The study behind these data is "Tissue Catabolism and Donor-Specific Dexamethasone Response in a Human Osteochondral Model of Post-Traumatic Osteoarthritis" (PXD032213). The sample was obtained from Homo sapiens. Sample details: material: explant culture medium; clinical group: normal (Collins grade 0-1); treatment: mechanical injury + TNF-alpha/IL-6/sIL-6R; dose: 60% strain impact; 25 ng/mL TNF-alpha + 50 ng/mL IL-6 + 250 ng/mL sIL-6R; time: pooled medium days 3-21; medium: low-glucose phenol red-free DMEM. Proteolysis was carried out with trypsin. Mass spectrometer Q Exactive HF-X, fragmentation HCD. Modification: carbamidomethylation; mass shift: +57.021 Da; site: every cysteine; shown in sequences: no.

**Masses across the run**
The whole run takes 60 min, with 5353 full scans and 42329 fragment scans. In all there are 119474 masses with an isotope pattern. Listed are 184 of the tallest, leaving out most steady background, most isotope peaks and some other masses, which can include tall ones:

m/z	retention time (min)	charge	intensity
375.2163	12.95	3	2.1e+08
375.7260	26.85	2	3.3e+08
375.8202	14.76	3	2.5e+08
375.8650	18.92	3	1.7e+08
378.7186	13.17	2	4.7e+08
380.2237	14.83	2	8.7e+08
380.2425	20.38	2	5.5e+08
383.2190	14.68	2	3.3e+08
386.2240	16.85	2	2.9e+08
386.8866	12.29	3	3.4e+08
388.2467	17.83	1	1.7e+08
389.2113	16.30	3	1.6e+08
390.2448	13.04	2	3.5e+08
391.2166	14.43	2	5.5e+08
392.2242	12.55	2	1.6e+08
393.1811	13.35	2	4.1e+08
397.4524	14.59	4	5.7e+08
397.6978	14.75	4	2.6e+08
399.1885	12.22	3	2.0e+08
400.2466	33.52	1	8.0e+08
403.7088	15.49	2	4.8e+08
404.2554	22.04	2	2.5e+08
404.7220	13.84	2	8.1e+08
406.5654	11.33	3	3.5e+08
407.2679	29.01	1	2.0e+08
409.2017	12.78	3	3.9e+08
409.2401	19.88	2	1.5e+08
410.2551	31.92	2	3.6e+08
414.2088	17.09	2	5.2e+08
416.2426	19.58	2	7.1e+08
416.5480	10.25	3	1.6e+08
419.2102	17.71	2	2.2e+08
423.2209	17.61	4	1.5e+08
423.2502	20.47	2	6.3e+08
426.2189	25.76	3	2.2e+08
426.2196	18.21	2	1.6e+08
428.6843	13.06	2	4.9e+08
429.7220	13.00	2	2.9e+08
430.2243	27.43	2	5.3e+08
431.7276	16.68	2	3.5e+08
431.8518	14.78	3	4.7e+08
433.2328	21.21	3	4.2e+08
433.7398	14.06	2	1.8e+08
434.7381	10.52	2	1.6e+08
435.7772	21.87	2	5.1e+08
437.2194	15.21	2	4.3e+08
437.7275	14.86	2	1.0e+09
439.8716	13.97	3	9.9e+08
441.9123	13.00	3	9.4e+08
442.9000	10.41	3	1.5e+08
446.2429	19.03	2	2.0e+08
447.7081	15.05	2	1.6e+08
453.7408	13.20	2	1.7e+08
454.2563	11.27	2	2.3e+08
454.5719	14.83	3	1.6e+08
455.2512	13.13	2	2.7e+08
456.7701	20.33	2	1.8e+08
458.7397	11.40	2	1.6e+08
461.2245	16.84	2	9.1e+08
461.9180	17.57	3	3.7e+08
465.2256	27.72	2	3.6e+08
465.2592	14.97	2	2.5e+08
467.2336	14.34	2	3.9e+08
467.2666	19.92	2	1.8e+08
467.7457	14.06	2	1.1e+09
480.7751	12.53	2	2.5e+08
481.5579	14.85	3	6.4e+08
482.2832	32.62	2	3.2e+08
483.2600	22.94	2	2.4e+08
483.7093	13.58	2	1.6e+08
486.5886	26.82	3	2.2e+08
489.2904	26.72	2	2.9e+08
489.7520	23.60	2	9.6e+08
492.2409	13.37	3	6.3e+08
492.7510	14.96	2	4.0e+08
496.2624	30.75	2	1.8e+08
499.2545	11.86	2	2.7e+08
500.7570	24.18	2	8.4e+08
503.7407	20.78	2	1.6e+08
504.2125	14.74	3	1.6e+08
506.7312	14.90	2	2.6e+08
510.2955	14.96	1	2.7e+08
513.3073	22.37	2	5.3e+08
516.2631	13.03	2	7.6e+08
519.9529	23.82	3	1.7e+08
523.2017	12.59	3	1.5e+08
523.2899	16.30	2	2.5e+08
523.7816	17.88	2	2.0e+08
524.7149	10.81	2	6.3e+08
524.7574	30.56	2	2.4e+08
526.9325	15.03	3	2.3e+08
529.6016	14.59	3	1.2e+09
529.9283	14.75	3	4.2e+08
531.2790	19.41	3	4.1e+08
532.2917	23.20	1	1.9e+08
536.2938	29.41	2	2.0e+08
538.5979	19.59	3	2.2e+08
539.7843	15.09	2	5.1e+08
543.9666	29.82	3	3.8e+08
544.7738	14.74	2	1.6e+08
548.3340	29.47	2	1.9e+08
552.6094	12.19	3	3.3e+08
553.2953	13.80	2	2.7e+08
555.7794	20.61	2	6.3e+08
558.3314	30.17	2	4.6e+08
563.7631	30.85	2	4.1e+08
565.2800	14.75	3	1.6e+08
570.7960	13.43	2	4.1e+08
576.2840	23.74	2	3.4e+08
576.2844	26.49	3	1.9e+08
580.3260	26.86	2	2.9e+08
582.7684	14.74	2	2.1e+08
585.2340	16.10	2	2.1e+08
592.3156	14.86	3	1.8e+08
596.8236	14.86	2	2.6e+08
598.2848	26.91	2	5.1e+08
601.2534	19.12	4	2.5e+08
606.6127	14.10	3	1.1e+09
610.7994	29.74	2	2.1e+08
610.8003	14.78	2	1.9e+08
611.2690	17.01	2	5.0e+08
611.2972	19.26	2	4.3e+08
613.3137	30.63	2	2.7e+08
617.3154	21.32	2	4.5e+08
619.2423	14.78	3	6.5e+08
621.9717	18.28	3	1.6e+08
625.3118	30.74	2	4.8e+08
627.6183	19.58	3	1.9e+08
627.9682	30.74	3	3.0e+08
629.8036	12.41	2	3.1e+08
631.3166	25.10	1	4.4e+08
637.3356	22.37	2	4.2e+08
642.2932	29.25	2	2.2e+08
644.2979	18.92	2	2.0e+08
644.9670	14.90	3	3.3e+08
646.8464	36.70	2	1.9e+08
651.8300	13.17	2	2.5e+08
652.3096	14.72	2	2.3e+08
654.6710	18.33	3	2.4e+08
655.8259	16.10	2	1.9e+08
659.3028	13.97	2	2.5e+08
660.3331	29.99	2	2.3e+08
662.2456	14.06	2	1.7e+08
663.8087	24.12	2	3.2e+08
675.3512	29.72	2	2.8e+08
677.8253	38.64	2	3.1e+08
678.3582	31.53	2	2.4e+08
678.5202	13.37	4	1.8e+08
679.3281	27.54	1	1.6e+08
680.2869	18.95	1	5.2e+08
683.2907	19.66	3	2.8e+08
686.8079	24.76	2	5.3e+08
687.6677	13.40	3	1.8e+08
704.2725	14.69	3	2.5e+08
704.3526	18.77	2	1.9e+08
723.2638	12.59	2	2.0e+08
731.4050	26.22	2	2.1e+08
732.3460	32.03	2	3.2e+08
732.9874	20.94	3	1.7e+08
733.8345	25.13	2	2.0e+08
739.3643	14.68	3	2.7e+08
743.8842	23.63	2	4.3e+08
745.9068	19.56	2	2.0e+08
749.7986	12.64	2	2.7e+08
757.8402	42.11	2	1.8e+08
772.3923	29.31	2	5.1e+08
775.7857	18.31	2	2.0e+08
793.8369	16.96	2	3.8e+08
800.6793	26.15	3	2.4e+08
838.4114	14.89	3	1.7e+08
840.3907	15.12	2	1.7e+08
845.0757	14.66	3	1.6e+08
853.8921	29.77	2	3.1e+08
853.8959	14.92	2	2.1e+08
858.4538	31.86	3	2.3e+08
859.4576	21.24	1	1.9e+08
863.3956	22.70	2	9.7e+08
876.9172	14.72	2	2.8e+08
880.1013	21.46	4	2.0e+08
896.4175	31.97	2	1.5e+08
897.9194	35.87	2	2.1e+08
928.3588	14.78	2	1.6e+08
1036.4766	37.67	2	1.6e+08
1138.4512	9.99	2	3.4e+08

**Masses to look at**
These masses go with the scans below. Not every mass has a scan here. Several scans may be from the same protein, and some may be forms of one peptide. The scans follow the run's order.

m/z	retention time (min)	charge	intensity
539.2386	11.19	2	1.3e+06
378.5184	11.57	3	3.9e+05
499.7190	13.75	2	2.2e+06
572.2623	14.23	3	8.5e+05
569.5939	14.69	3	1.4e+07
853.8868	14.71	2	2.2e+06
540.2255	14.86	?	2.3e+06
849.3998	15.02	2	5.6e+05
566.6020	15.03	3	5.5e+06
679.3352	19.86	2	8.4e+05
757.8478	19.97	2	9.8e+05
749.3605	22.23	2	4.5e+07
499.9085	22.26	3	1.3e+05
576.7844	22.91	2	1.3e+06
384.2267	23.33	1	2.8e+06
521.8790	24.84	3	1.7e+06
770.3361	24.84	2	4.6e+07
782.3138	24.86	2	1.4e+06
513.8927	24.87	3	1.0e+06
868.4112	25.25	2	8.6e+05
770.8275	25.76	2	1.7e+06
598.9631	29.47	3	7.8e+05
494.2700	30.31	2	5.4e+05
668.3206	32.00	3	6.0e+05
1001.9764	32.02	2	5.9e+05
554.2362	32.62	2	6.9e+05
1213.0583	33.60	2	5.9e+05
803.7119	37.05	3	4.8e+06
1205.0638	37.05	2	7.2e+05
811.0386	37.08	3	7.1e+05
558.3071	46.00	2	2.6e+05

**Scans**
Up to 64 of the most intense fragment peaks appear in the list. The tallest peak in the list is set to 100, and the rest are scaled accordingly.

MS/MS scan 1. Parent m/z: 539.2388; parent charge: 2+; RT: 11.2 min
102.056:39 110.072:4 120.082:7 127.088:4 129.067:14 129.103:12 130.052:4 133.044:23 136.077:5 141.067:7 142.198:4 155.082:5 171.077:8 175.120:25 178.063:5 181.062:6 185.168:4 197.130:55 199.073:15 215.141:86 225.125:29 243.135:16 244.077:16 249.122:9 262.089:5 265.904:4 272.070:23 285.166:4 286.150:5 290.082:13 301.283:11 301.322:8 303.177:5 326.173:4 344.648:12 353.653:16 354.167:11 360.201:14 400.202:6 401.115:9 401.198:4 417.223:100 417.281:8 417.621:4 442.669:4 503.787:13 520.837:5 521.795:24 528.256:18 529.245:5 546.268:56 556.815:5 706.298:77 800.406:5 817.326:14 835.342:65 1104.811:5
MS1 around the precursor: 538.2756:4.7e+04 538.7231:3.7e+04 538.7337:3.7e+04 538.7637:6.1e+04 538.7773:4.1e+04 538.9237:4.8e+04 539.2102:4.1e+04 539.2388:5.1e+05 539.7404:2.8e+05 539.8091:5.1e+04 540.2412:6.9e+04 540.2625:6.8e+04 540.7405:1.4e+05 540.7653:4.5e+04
Proposed sequence: ELECEGGQR
Chance of being right: 0.99
From: Collagen alpha-2(XI) chain (COL11A2, P13942)
Annotated peaks: {"102.056": "a1", "133.044": "Imm-C(cam)", "175.120": "y1", "215.141": "a2", "225.125": "b2-H2O", "243.135": "b2", "262.089": "EC-CO internal", "272.070": "EC-H2O internal", "285.166": "y2-H2O", "286.150": "y2-NH3", "290.082": "EC internal", "303.177": "y2", "344.648": "y6-H2O(2+)", "353.653": "y6(2+)", "354.167": "b3-H2O", "360.201": "y3", "417.223": "y4", "528.256": "y5-H2O", "529.245": "y5-NH3", "546.268": "y5", "706.298": "y6", "817.326": "y7-H2O", "835.342": "y7"}

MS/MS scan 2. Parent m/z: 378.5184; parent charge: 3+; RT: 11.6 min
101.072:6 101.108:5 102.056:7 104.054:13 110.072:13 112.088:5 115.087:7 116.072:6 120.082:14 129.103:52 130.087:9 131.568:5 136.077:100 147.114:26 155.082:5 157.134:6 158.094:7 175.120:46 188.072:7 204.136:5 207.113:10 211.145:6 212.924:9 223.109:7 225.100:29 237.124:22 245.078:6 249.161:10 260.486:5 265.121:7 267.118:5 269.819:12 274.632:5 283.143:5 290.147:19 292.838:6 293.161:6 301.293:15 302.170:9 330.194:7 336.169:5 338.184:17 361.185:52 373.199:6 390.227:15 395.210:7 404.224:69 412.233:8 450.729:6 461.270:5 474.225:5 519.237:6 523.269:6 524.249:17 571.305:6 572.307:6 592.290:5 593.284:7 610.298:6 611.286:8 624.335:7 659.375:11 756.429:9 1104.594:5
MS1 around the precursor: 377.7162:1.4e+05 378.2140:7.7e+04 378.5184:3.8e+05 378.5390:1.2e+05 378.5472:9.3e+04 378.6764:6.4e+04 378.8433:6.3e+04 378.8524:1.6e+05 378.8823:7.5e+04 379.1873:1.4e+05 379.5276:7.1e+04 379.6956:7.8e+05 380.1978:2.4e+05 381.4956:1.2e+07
Proposed sequence: SHLGQSYADR
Chance of being right: 0.99
From: Collagen alpha-1(III) chain (COL3A1, P02461)
Annotated peaks: {"101.072": "Imm-Q", "110.072": "Imm-H", "112.088": "Imm-R-NH3", "136.077": "Imm-Y", "158.094": "y1-NH3", "175.120": "y1", "225.100": "b2", "290.147": "y2", "338.184": "b3", "361.185": "y3", "395.210": "b4", "523.269": "b5", "524.249": "y4", "592.290": "b6-H2O", "610.298": "b6", "611.286": "y5"}

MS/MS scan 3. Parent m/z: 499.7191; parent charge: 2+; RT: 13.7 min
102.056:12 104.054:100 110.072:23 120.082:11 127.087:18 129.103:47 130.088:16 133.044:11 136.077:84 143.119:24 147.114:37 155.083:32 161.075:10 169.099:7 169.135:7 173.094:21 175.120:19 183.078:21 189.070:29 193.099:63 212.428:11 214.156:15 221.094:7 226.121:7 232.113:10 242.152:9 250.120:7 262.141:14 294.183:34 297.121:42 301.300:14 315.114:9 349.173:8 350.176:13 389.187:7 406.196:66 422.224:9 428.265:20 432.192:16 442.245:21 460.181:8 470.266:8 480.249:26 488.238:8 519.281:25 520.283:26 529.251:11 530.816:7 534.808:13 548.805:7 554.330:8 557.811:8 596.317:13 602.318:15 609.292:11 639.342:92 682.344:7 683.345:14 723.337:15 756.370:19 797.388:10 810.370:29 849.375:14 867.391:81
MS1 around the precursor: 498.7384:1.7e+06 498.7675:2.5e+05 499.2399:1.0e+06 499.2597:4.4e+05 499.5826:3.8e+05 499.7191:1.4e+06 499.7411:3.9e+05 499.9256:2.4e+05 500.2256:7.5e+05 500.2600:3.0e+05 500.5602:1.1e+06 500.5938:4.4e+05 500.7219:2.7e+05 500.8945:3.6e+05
Proposed sequence: MGSNEGEFK
Chance of being right: 0.99
From: Collagen alpha-1(III) chain (COL3A1, P02461)
Annotated peaks: {"102.056": "Imm-E", "104.054": "Imm-M", "120.082": "Imm-F", "129.103": "y1-H2O", "130.088": "y1-NH3", "147.114": "y1", "161.075": "a2", "189.070": "b2", "232.113": "y4-NH3(2+)", "294.183": "y2", "406.196": "y3-NH3", "480.249": "y4", "609.292": "y5", "723.337": "y6", "810.370": "y7", "849.375": "y8-H2O", "867.391": "y8"}

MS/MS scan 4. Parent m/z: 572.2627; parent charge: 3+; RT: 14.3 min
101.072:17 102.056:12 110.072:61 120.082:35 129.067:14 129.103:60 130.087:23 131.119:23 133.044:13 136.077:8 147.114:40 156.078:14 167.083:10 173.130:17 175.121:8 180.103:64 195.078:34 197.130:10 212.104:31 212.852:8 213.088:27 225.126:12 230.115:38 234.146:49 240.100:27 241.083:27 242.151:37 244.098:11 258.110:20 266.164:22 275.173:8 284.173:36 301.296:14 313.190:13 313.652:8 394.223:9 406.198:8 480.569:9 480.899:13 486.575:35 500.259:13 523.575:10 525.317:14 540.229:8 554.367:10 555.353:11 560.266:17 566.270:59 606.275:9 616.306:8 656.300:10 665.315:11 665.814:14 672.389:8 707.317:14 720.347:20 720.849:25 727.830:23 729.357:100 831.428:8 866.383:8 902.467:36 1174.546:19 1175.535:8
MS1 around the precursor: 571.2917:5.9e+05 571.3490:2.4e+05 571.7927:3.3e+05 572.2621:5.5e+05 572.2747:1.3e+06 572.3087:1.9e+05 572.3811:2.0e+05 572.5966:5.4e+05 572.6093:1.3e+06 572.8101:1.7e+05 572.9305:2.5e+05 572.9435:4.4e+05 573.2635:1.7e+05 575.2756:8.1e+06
Proposed sequence: LM(+15.99)GSNEGEFKAEGN(+0.98)SK
Chance of being right: 0.75
From: Collagen alpha-1(III) chain (COL3A1, P02461), if the peptide is right
Annotated peaks: {"102.056": "Imm-E", "120.082": "Imm-F", "129.103": "y1-H2O", "130.087": "y1-NH3", "147.114": "y1", "197.130": "b2-CH4SO", "234.146": "y2", "406.198": "y4", "606.275": "y6", "727.830": "y14(2+)"}

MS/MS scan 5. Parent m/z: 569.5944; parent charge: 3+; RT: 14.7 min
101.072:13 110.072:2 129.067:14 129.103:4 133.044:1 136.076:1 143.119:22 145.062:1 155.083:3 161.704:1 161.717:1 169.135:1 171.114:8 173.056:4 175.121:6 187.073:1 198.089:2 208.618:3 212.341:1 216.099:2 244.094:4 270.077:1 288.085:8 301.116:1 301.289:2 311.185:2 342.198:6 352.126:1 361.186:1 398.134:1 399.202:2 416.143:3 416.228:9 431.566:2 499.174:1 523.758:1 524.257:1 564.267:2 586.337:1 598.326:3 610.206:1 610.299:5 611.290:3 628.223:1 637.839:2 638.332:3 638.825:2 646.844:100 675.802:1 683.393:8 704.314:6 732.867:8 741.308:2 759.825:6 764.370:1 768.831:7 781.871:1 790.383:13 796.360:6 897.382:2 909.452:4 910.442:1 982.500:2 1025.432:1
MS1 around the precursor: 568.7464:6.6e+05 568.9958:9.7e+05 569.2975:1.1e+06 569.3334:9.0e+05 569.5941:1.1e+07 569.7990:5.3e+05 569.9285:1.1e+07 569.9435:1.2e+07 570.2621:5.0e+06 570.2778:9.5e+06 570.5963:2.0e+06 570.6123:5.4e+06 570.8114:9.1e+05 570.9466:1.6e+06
Compared with scan 2, the neutral mass is about 573.23 Da heavier. The peaks in common include that scan's y1, y3, y4 and y5.
Proposed sequence: AVEGGCSHLGQSYADR
Chance of being right: 0.99
From: Collagen alpha-1(III) chain (COL3A1, P02461)
Annotated peaks: {"101.072": "Imm-Q", "110.072": "Imm-H", "133.044": "Imm-C(cam)", "136.076": "Imm-Y", "143.119": "a2", "171.114": "b2", "175.121": "y1", "244.094": "EGG internal", "361.186": "y3", "523.758": "y9(2+)", "524.257": "y4", "611.290": "y5", "675.802": "y12(2+)", "704.314": "y13(2+)", "759.825": "y14-H2O(2+)", "768.831": "y14(2+)", "796.360": "y7", "909.452": "y8"}

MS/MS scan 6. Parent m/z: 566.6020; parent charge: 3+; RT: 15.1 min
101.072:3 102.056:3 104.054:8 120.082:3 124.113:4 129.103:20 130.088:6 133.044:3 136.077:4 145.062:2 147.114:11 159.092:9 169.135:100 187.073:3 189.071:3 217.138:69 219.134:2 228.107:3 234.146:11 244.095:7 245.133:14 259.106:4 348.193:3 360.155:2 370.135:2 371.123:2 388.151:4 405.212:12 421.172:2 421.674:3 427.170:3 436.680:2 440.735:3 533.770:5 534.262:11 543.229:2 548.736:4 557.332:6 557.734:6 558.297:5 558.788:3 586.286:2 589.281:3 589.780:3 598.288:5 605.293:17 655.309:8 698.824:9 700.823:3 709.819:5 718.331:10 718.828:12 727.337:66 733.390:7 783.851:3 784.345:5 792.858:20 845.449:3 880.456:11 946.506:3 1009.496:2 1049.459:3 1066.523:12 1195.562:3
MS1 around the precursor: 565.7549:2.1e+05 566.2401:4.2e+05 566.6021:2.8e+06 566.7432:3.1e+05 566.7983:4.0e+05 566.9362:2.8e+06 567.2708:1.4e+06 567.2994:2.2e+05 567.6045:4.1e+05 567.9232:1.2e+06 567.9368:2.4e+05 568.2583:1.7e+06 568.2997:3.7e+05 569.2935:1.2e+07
Proposed sequence: LMGSNEGEFKAEGNSK
Chance of being right: 0.99
From: Collagen alpha-1(III) chain (COL3A1, P02461)
Annotated peaks: {"102.056": "Imm-E", "104.054": "Imm-M", "120.082": "Imm-F", "129.103": "y1-H2O", "130.088": "y1-NH3", "145.062": "GS internal", "147.114": "y1", "187.073": "EG internal", "189.071": "MG internal", "217.138": "a2", "234.146": "y2", "244.095": "NE internal", "245.133": "b2", "259.106": "GSN internal", "348.193": "y3", "388.151": "GSNE internal", "405.212": "y4", "440.735": "y8(2+)", "533.770": "y10(2+)", "589.281": "y11-H2O(2+)", "589.780": "y11-NH3(2+)", "598.288": "y11(2+)", "605.293": "y6", "655.309": "y12(2+)", "698.824": "y13(2+)", "718.331": "y14-H2O(2+)", "718.828": "y14-NH3(2+)", "727.337": "y14(2+)", "733.390": "y7", "783.851": "y15-H2O(2+)", "784.345": "y15-NH3(2+)", "792.858": "y15(2+)", "880.456": "y8", "1009.496": "y9", "1066.523": "y10", "1195.562": "y11"}

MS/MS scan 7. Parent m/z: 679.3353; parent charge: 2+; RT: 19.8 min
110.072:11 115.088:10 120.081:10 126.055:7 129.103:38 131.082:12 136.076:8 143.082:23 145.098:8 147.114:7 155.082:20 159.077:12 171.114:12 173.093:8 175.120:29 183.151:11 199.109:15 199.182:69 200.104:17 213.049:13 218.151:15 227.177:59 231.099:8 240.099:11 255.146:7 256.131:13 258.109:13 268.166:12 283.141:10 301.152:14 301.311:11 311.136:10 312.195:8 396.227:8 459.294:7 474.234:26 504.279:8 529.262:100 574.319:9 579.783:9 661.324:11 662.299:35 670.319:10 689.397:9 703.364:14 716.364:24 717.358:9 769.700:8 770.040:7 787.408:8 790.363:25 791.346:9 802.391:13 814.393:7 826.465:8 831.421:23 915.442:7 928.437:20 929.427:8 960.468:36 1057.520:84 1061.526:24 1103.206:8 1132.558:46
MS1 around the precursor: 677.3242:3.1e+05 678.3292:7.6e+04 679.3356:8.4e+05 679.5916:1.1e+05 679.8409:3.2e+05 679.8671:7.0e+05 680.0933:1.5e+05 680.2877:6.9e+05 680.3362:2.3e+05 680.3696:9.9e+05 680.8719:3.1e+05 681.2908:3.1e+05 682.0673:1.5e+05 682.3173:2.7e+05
Proposed sequence: AAGTPGLQGMP(+15.99)GER
Chance of being right: 0.99
From: Collagen alpha-1(III) chain (COL3A1, P02461)
Annotated peaks: {"115.088": "a2", "143.082": "b2", "175.120": "y1", "200.104": "b3", "256.131": "GTP internal", "268.166": "PGL internal", "283.141": "b4-H2O", "301.152": "b4", "396.227": "PGLQ internal", "474.234": "y4", "529.262": "y10(2+)", "579.783": "y11(2+)", "662.299": "y6", "670.319": "prec-H2O(2+)", "790.363": "y7", "960.468": "y9", "1057.520": "y10"}

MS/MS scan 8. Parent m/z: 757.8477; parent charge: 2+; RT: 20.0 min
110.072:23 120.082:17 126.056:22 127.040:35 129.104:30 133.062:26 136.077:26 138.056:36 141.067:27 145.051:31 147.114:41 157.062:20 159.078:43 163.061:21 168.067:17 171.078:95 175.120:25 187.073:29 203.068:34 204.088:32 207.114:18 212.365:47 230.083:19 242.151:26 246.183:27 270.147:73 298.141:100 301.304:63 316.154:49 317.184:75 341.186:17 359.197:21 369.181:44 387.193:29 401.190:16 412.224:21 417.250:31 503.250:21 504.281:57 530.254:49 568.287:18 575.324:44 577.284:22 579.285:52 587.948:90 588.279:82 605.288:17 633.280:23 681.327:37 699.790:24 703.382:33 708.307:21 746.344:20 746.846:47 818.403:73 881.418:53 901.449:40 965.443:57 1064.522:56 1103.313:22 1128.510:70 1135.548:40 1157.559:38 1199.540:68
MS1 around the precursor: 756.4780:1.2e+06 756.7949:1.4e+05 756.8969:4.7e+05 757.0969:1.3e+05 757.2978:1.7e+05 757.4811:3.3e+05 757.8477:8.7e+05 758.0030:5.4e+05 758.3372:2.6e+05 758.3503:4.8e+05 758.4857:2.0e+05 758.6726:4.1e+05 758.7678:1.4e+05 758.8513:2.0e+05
Proposed sequence: N(+0.98)SIAYM(+15.99)DQASGNVK
Chance of being right: 0.98
From: Collagen alpha-1(III) chain (COL3A1, P02461)
Annotated peaks: {"129.104": "y1-H2O", "136.077": "Imm-Y", "147.114": "y1", "203.068": "b2", "246.183": "y2", "298.141": "b3-H2O", "316.154": "b3", "359.197": "a4", "369.181": "b4-H2O", "387.193": "b4", "401.190": "y8-NH3(2+)", "417.250": "y4", "504.281": "y5", "575.324": "y6", "703.382": "y7", "818.403": "y8", "901.449": "y9-CH4SO", "965.443": "y9", "1128.510": "y10", "1135.548": "y11-CH4SO", "1199.540": "y11"}

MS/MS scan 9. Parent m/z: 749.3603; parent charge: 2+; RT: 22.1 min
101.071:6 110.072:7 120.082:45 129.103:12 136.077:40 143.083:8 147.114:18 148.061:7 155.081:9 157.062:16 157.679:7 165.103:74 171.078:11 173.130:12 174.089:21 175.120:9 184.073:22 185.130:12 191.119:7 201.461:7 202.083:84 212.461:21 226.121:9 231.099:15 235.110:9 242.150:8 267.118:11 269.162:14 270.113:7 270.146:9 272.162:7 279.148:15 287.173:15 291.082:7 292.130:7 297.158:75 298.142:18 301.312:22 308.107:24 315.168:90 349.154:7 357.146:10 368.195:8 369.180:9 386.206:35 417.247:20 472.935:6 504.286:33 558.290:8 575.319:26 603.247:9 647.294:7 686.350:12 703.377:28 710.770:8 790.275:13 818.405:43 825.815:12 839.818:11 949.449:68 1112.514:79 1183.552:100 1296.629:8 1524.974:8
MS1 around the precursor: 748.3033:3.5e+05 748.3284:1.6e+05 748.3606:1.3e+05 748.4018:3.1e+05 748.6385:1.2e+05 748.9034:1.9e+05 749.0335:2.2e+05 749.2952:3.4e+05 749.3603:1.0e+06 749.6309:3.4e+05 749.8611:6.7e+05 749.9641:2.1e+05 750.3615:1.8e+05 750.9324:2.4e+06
Relative to scan 8, the neutral mass is about 16.97 Da lighter. Recurring here: that scan's y1, y4, y5, y6, y7 and y8.
Proposed sequence: NSIAYMDQASGNVK
Chance of being right: 0.99
From: Collagen alpha-1(III) chain (COL3A1, P02461)
Annotated peaks: {"101.071": "Imm-Q", "129.103": "y1-H2O", "136.077": "Imm-Y", "147.114": "y1", "174.089": "a2", "184.073": "b2-H2O", "185.130": "IA internal", "202.083": "b2", "235.110": "AY internal", "272.162": "SIA internal", "287.173": "a3", "297.158": "b3-H2O", "298.142": "b3-NH3", "315.168": "b3", "368.195": "b4-H2O", "369.180": "b4-NH3", "386.206": "b4", "417.247": "y4", "504.286": "y5", "558.290": "y6-NH3", "575.319": "y6", "686.350": "y7-NH3", "703.377": "y7", "818.405": "y8", "949.449": "y9", "1112.514": "y10", "1183.552": "y11", "1296.629": "y12"}

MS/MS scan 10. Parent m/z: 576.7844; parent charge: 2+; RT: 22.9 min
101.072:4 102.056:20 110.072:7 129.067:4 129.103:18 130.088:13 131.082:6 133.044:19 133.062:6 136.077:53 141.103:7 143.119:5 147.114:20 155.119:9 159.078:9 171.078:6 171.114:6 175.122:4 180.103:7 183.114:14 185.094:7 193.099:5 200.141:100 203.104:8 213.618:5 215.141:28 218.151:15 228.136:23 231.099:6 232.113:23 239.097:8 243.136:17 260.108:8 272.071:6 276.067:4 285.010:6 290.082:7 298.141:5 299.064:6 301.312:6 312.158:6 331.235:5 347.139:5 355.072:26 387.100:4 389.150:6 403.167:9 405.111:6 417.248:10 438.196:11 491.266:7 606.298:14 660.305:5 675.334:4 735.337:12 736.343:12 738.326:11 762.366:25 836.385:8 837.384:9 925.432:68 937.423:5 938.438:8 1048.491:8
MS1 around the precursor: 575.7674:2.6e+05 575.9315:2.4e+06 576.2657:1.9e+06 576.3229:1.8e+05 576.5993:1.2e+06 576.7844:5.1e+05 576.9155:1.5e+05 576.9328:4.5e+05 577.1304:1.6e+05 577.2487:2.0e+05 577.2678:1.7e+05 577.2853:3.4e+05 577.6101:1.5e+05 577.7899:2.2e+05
Proposed sequence: GGLYSQ(+0.98)EQAAK
Chance of being right: 0.90
Other possibilities: GGLYSQEQ(+0.98)AAK (0.10)
From: Guanine nucleotide-binding protein-like 3-like protein (GNL3L, Q9NVN8)
Annotated peaks for the leading candidate: {"101.072": "Imm-Q", "102.056": "Imm-E", "129.103": "y1-H2O", "130.088": "y1-NH3", "136.077": "Imm-Y", "143.119": "GL-CO internal", "147.114": "y1", "171.114": "GL internal", "200.141": "a3", "218.151": "y2", "228.136": "b3", "417.248": "y4", "675.334": "y6", "762.366": "y7", "925.432": "y8"}

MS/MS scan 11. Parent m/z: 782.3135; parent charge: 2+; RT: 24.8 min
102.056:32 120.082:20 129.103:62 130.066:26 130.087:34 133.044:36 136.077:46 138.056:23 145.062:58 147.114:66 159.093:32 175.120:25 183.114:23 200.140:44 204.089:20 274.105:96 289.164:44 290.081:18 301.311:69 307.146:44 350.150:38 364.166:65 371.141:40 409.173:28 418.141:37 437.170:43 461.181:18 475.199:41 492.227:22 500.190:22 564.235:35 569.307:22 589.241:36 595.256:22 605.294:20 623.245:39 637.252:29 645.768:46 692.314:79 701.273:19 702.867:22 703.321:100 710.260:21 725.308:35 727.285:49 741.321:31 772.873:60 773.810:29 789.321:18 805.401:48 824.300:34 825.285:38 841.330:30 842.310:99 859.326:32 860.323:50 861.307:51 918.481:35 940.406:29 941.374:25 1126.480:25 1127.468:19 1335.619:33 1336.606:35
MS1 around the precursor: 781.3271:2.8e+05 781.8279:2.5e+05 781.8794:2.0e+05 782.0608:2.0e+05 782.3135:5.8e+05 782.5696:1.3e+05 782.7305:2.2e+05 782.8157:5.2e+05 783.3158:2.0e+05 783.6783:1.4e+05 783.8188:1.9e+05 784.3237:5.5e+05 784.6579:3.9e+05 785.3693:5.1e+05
Proposed sequence: SGEYWVDPNQGCK with an aluminium ion in place of three protons (+23.958 Da); the site is not settled
Chance of being right: 0.90
From: Collagen alpha-1(III) chain (COL3A1, P02461)
Annotated peaks: {"102.056": "Imm-E", "129.103": "y1-H2O", "130.087": "y1-NH3", "133.044": "Imm-C(cam)", "136.077": "Imm-Y", "145.062": "b2", "147.114": "y1", "159.093": "Imm-W", "274.105": "b3", "307.146": "y2", "350.150": "YW internal", "364.166": "y3", "409.173": "a4", "437.170": "b4", "475.199": "y4-NH3", "492.227": "y4", "564.235": "y9(2+)", "589.241": "y5-NH3", "595.256": "a5", "623.245": "b5", "637.252": "y10-NH3(2+)", "645.768": "y10(2+)", "701.273": "y11-H2O(2+)", "703.321": "y6", "773.810": "prec-NH3(2+)", "824.300": "y7-H2O", "825.285": "y7-NH3", "842.310": "y7", "861.307": "b7", "941.374": "y8", "1127.468": "y9"}

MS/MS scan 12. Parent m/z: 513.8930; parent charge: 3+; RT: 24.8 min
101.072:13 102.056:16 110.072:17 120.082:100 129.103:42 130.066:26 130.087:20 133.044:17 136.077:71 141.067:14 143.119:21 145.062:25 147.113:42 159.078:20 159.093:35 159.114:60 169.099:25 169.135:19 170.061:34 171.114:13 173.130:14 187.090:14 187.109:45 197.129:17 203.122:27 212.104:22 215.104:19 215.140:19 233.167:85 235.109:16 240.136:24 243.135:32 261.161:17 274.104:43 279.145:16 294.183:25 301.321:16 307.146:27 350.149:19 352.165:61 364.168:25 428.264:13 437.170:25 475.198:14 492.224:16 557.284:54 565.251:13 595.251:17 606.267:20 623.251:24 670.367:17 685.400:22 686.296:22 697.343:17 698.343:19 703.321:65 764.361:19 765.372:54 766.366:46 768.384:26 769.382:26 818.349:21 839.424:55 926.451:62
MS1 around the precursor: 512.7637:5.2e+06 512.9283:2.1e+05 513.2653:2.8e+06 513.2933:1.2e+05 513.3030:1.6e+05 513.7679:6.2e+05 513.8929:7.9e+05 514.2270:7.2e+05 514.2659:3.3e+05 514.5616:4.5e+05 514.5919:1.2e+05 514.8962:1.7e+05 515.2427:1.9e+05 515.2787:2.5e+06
Relative to scan 11, the neutral mass is about 23.96 Da lighter. Recurring here: scan 11's b3, b4, b5, y1, y2, y3, y4 and y6. Moved by the same mass: scan 11's y7 to 818.349.
Proposed sequence: SGEYWVDPNQGCK
Chance of being right: 0.99
From: Collagen alpha-1(III) chain (COL3A1, P02461)
Annotated peaks: {"101.072": "Imm-Q", "102.056": "Imm-E", "129.103": "y1-H2O", "130.087": "y1-NH3", "133.044": "Imm-C(cam)", "136.077": "Imm-Y", "145.062": "b2", "147.113": "y1", "159.093": "Imm-W", "274.104": "b3", "307.146": "y2", "352.165": "y6(2+)", "364.168": "y3", "437.170": "b4", "475.198": "y4-NH3", "492.224": "y4", "595.251": "a5", "606.267": "y5", "623.251": "b5", "686.296": "y6-NH3", "703.321": "y6", "818.349": "y7"}

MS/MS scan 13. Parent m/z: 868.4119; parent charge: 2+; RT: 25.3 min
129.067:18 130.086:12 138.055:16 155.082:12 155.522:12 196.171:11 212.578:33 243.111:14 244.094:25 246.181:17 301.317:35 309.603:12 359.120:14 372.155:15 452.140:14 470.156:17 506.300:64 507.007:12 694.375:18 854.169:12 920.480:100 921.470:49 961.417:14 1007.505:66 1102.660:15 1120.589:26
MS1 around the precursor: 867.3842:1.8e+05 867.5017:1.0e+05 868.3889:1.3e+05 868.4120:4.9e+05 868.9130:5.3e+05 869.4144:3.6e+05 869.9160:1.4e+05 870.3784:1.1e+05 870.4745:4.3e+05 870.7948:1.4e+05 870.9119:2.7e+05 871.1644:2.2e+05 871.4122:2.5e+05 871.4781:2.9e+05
Proposed sequence: GANEDELSPETSPYVK
Chance of being right: 0.99
From: Collagen alpha-2(XI) chain (COL11A2, P13942)
Annotated peaks: {"129.067": "b2", "130.086": "y1-NH3", "243.111": "b3", "244.094": "NE internal", "246.181": "y2", "359.120": "NED internal", "372.155": "b4", "470.156": "b5-NH3", "506.300": "y4", "694.375": "y6", "920.480": "y8", "1007.505": "y9", "1120.589": "y10"}

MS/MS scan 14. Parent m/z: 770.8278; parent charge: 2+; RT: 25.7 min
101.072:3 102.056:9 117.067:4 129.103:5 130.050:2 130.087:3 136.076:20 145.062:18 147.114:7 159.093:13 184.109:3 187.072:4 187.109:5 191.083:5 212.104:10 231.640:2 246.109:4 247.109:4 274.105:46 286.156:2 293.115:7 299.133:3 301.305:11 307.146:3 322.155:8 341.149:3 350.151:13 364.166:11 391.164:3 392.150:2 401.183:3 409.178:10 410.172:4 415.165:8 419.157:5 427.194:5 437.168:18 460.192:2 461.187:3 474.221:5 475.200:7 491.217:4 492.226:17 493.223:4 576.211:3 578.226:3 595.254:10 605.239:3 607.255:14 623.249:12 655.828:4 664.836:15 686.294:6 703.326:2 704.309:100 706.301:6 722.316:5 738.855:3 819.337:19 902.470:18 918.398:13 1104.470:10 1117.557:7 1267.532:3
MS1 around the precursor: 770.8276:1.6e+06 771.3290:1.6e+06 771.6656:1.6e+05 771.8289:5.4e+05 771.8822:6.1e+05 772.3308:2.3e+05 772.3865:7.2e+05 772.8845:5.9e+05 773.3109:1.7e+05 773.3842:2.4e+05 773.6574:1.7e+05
Against scan 12, the neutral mass is about 0.98 Da heavier. The peaks in common include scan 12's b2, b3, b4, b5, y1, y2, y3 and y4. Shifted by that mass: scan 12's y5 to 607.255, y6 to 704.309, y7 to 819.337.
Proposed sequence: SGEYWVDPN(+0.98)QGCK
Chance of being right: 0.99
From: Collagen alpha-1(III) chain (COL3A1, P02461)
Annotated peaks: {"101.072": "Imm-Q", "102.056": "Imm-E", "117.067": "a2", "129.103": "y1-H2O", "130.087": "y1-NH3", "136.076": "Imm-Y", "145.062": "b2", "147.114": "y1", "159.093": "Imm-W", "187.072": "GE internal", "246.109": "a3", "274.105": "b3", "286.156": "WV internal", "293.115": "EY internal", "307.146": "y2", "322.155": "YW-CO internal", "341.149": "PN(+0.98)Q internal", "350.151": "YW internal", "364.166": "y3", "401.183": "WVD internal", "410.172": "y7(2+)", "419.157": "b4-H2O", "437.168": "b4", "475.200": "y4-NH3", "492.226": "y4", "595.254": "a5", "605.239": "b5-H2O", "607.255": "y5", "623.249": "b5", "704.309": "y6", "722.316": "b6", "819.337": "y7", "918.398": "y8", "1104.470": "y9", "1267.532": "y10"}

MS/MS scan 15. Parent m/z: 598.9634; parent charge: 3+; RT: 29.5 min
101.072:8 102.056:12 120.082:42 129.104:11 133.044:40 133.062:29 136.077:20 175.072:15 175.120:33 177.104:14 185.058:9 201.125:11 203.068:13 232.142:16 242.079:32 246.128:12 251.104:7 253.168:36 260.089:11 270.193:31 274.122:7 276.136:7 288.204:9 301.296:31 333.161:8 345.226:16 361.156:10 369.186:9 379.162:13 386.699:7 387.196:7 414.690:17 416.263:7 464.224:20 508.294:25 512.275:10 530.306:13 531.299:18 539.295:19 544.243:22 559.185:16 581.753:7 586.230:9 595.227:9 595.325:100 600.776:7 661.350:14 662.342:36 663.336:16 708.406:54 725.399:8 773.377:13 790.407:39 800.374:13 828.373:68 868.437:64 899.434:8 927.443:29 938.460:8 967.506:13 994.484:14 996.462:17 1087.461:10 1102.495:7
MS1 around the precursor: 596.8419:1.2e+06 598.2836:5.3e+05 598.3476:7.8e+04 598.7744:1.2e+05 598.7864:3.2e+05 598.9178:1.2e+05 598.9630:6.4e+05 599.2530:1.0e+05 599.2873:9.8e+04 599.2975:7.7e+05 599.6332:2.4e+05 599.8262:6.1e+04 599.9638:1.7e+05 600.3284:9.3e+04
Proposed sequence: LRPGDCEVCISYLGR
Chance of being right: 0.99
From: Mesencephalic astrocyte-derived neurotrophic factor (MANF, P55145)
Annotated peaks: {"102.056": "Imm-E", "133.044": "Imm-C(cam)", "136.077": "Imm-Y", "175.120": "y1", "201.125": "IS internal", "232.142": "y2", "246.128": "CI-CO internal", "251.104": "SY internal", "253.168": "b2-NH3", "270.193": "b2", "274.122": "CI internal", "345.226": "y3", "361.156": "CIS internal", "414.690": "b7(2+)", "464.224": "b8(2+)", "508.294": "y4", "539.295": "b5", "544.243": "b9(2+)", "559.185": "PGDCE internal", "595.325": "y5", "600.776": "b10(2+)", "708.406": "y6", "773.377": "b13-H2O(2+)", "800.374": "a7", "828.373": "b7", "868.437": "y7", "927.443": "b8", "967.506": "y8", "1087.461": "b9"}

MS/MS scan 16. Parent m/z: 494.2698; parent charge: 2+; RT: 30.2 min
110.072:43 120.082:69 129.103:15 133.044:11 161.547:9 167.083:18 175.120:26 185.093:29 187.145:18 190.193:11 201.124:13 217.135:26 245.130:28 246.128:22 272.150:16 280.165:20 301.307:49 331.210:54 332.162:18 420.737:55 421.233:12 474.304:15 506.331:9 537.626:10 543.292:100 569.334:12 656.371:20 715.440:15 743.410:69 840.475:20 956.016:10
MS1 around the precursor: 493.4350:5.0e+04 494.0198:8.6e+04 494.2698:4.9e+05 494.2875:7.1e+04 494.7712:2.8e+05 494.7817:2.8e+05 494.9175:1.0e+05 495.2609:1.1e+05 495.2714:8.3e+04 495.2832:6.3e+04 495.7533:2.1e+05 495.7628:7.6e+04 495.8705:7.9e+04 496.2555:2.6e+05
Proposed sequence: FPSLPDGVR
Chance of being right: 0.99
From: Collagen alpha-2(XI) chain (COL11A2, P13942)
Annotated peaks: {"120.082": "Imm-F", "167.083": "PS-H2O internal", "175.120": "y1", "185.093": "PS internal", "201.124": "SL internal", "217.135": "a2", "245.130": "b2", "272.150": "y5(2+)", "331.210": "y3", "332.162": "b3", "420.737": "y8(2+)", "543.292": "y5", "656.371": "y6", "743.410": "y7"}

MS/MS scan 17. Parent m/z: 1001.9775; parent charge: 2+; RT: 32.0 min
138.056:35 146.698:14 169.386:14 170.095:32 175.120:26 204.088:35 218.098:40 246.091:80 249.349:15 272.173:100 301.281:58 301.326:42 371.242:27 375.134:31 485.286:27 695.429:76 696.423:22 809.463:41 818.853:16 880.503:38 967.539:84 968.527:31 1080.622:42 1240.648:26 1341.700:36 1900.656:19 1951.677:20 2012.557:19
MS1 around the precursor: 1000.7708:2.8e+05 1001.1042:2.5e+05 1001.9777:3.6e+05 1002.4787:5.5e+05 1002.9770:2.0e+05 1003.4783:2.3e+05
Proposed sequence: NMETGETCISANPLNVPR
Chance of being right: 0.99
From: Collagen alpha-1(III) chain (COL3A1, P02461)
Annotated peaks: {"175.120": "y1", "218.098": "a2", "246.091": "b2", "272.173": "y2", "371.242": "y3", "375.134": "b3", "485.286": "y4", "695.429": "y6", "809.463": "y7", "880.503": "y8", "967.539": "y9", "1080.622": "y10", "1240.648": "y11", "1341.700": "y12"}

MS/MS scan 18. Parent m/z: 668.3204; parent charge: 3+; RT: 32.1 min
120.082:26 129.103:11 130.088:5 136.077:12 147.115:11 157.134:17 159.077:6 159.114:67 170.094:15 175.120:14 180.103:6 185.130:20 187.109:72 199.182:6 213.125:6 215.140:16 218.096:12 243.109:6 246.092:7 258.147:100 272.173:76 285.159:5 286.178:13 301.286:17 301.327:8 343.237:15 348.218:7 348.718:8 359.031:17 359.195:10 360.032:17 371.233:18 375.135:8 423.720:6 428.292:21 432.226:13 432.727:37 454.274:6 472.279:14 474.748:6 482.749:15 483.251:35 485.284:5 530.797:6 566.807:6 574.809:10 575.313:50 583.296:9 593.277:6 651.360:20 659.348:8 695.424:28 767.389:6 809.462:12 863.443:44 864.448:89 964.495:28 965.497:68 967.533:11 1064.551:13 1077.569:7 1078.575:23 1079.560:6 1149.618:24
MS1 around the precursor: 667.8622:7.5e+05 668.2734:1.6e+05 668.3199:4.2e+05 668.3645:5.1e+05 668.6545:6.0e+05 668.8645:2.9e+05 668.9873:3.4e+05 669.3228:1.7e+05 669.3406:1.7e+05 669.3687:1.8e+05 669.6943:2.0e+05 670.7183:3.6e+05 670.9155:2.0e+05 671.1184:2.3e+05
The same neutral mass as scan 17, at another charge and at about the same time. The peaks in common include that scan's b3, y1, y2, y3, y4, y6, y7 and y9.
Proposed sequence: NMETGETCISANPLNVPR
Chance of being right: 0.99
From: Collagen alpha-1(III) chain (COL3A1, P02461)
Annotated peaks: {"175.120": "y1", "218.096": "a2", "246.092": "b2", "272.173": "y2", "348.218": "y6(2+)", "371.233": "y3", "375.135": "b3", "485.284": "y4", "695.424": "y6", "809.462": "y7", "967.533": "y9"}

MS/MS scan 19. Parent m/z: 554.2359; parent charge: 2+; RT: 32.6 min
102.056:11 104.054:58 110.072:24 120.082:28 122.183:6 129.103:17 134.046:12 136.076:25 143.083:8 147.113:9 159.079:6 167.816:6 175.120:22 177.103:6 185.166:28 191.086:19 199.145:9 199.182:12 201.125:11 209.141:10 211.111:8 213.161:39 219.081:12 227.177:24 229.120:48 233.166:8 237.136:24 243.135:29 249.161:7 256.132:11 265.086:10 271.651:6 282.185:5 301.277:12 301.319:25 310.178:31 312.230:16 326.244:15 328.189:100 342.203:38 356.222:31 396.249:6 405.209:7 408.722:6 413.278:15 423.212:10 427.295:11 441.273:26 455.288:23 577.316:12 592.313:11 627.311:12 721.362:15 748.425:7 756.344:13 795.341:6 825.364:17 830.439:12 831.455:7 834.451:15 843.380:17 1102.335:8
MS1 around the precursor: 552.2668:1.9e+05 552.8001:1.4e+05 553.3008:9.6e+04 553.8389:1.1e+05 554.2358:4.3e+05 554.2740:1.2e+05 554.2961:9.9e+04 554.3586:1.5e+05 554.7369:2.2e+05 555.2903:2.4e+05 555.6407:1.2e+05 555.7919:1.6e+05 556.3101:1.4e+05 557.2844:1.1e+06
Proposed sequence: HVWFGESMD
Chance of being right: 0.85
From: Collagen alpha-1(III) chain (COL3A1, P02461)
Annotated peaks: {"102.056": "Imm-E", "104.054": "Imm-M", "110.072": "Imm-H", "120.082": "Imm-F", "134.046": "y1", "209.141": "a2", "237.136": "b2", "265.086": "y2", "405.209": "b3-H2O", "423.212": "b3", "627.311": "b5", "756.344": "b6", "825.364": "b7-H2O", "843.380": "b7"}

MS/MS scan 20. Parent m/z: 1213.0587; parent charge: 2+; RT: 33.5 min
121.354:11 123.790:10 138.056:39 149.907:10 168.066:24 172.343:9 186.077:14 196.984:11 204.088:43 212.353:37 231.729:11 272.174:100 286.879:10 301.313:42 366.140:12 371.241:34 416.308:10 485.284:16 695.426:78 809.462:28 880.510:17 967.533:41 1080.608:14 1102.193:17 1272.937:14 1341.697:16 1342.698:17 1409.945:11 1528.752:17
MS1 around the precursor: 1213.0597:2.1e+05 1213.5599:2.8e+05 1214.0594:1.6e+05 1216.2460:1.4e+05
Relative to scan 17, this peptide measures about 422.16 Da heavier. Shared peaks include that scan's y3, y4, y6, y7, y8, y9, y10 and y12.
Proposed sequence: VFCNM(+15.99)ETGETCISANPLNVPR
Chance of being right: 0.90
From: Collagen alpha-1(III) chain (COL3A1, P02461)
Annotated peaks: {"272.174": "y2", "371.241": "y3", "485.284": "y4", "695.426": "y6", "809.462": "y7", "880.510": "y8", "967.533": "y9", "1080.608": "y10", "1341.697": "y12", "1342.698": "y12 M+1"}

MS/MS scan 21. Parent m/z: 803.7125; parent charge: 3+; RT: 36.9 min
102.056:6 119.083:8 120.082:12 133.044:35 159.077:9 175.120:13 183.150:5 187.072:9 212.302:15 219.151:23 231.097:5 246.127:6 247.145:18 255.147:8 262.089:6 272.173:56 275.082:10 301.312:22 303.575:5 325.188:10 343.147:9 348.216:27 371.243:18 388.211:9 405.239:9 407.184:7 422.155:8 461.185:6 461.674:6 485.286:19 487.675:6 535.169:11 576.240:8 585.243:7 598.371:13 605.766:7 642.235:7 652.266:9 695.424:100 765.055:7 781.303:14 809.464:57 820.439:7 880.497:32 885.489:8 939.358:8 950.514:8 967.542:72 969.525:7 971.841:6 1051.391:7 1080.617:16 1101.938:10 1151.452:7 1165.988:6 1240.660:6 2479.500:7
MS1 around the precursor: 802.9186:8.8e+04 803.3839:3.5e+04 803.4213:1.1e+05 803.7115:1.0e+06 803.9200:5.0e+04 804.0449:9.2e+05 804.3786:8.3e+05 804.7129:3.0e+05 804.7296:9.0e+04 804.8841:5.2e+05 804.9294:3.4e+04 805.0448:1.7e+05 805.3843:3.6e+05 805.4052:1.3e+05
Compared with scan 20, this peptide measures about 15.99 Da lighter. Shared peaks include that scan's y2, y3, y4, y6, y7, y8, y9 and y10.
Proposed sequence: VFCNMETGETCISANPLNVPR
Chance of being right: 0.99
From: Collagen alpha-1(III) chain (COL3A1, P02461)
Annotated peaks: {"102.056": "Imm-E", "120.082": "Imm-F", "133.044": "Imm-C(cam)", "159.077": "TG internal", "175.120": "y1", "187.072": "GE internal", "219.151": "a2", "231.097": "ET internal", "247.145": "b2", "255.147": "y2-NH3", "262.089": "TC internal", "272.173": "y2", "275.082": "CN internal", "325.188": "NPL internal", "348.216": "y6(2+)", "371.243": "y3", "405.239": "y7(2+)", "407.184": "b3", "422.155": "FCN internal", "485.286": "y4", "535.169": "CNME internal", "598.371": "y5", "652.266": "b5", "695.424": "y6", "781.303": "b6", "809.464": "y7", "880.497": "y8", "939.358": "b8", "950.514": "y9-NH3", "967.542": "y9", "1051.391": "b9-NH3", "1080.617": "y10", "1151.452": "b10-H2O", "1240.660": "y11"}

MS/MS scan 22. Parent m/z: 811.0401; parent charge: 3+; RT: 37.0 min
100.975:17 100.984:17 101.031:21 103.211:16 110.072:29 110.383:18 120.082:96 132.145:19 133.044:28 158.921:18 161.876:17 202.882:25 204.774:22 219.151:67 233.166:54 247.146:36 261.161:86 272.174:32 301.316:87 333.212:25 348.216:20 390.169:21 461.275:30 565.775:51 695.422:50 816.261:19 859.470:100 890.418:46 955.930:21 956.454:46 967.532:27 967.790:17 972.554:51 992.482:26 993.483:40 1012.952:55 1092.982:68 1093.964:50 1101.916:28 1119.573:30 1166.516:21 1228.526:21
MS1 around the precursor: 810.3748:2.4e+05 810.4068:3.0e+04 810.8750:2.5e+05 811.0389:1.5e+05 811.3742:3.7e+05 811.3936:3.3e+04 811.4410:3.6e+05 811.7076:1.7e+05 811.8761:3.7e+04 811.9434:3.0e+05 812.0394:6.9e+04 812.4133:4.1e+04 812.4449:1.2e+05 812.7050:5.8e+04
Proposed sequence: VFCNMETGETCISANPLNVPR and a sodium ion in place of a proton (+21.982 Da), position not fixed by the fragments
Chance of being right: 0.40
From: Collagen alpha-1(III) chain (COL3A1, P02461), if the peptide is right
Annotated peaks: {"120.082": "Imm-F", "133.044": "Imm-C(cam)", "219.151": "a2", "247.146": "b2", "272.174": "y2", "348.216": "y6(2+)", "695.422": "y6", "890.418": "y16(2+)", "955.930": "y17(2+)", "967.532": "y9", "1012.952": "y18(2+)", "1092.982": "y19(2+)", "1166.516": "y20(2+)"}

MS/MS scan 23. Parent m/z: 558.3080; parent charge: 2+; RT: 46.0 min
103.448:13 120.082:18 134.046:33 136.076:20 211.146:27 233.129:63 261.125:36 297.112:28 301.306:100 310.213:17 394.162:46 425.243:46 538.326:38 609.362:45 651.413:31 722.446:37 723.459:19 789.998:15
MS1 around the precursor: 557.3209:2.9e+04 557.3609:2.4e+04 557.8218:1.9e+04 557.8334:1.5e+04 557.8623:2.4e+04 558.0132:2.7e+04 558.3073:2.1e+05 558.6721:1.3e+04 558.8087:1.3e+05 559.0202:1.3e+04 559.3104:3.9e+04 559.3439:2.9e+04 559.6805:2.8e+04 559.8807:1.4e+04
Proposed sequence: LPIVDIAPYD
Chance of being right: 0.99
From: Collagen alpha-1(III) chain (COL3A1, P02461)
Annotated peaks: {"134.046": "y1", "136.076": "Imm-Y", "211.146": "b2", "233.129": "PY-CO internal", "261.125": "PY internal", "297.112": "y2", "310.213": "PIV internal", "394.162": "y3", "425.243": "PIVD internal", "538.326": "b5", "609.362": "PIVDIA internal", "651.413": "b6", "722.446": "b7"}

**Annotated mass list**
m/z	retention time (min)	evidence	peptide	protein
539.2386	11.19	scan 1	ELECEGGQR	COL11A2
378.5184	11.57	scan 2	SHLGQSYADR	COL3A1
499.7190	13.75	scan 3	MGSNEGEFK	COL3A1
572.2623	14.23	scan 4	LM(+15.99)GSNEGEFKAEGN(+0.98)SK (uncertain)	COL3A1, if the peptide is right
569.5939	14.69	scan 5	AVEGGCSHLGQSYADR	COL3A1
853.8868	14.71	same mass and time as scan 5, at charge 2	AVEGGCSHLGQSYADR	COL3A1
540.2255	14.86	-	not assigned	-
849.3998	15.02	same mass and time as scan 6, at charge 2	LMGSNEGEFKAEGNSK	COL3A1
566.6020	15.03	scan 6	LMGSNEGEFKAEGNSK	COL3A1
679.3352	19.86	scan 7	AAGTPGLQGMP(+15.99)GER	COL3A1
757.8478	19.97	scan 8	N(+0.98)SIAYM(+15.99)DQASGNVK	COL3A1
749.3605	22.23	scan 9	NSIAYMDQASGNVK	COL3A1
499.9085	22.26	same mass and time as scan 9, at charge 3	NSIAYMDQASGNVK	COL3A1
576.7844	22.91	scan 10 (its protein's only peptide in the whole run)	GGLYSQ(+0.98)EQAAK (site uncertain)	GNL3L (rests on one peptide)
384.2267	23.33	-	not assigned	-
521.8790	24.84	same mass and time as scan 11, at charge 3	SGEYWVDPNQGCK with an aluminium ion in place of three protons (+23.958 Da); the site is not settled	COL3A1
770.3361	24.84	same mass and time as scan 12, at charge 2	SGEYWVDPNQGCK	COL3A1
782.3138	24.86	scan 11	SGEYWVDPNQGCK and an aluminium ion in place of three protons (+23.958 Da), position not fixed by the fragments	COL3A1
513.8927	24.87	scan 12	SGEYWVDPNQGCK	COL3A1
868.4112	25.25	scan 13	GANEDELSPETSPYVK	COL11A2
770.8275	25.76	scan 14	SGEYWVDPN(+0.98)QGCK	COL3A1
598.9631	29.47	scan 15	LRPGDCEVCISYLGR	MANF
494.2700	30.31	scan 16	FPSLPDGVR	COL11A2
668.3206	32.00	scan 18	NMETGETCISANPLNVPR	COL3A1
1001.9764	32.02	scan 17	NMETGETCISANPLNVPR	COL3A1
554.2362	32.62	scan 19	HVWFGESMD	COL3A1
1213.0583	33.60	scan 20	VFCNM(+15.99)ETGETCISANPLNVPR	COL3A1
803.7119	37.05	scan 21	VFCNMETGETCISANPLNVPR	COL3A1
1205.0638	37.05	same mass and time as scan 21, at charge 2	VFCNMETGETCISANPLNVPR	COL3A1
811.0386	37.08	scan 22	VFCNMETGETCISANPLNVPR, carrying a sodium ion in place of a proton (+21.982 Da) at an undetermined site (only a guess)	COL3A1, if the peptide is right
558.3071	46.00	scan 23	LPIVDIAPYD	COL3A1

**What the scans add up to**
- Scans 1, 13 and 16: 3 peptides of Collagen alpha-2(XI) chain (COL11A2, P13942). These scans cover residues 40-48, 225-233 and 1668-1683 of its 1736 residues.
- Scans 2, 3, 5, 6, 7, 8, 9, 11, 12, 14, 17, 18, 19, 20, 21 and 23: 11 peptides of Collagen alpha-1(III) chain (COL3A1, P02461). These scans cover residues 27-42, 718-731, 1274-1286, 1292-1312, 1325-1333, 1374-1387, 1392-1407 and 1439-1448 of its 1466 residues. Scans 4 and 22 may belong here too.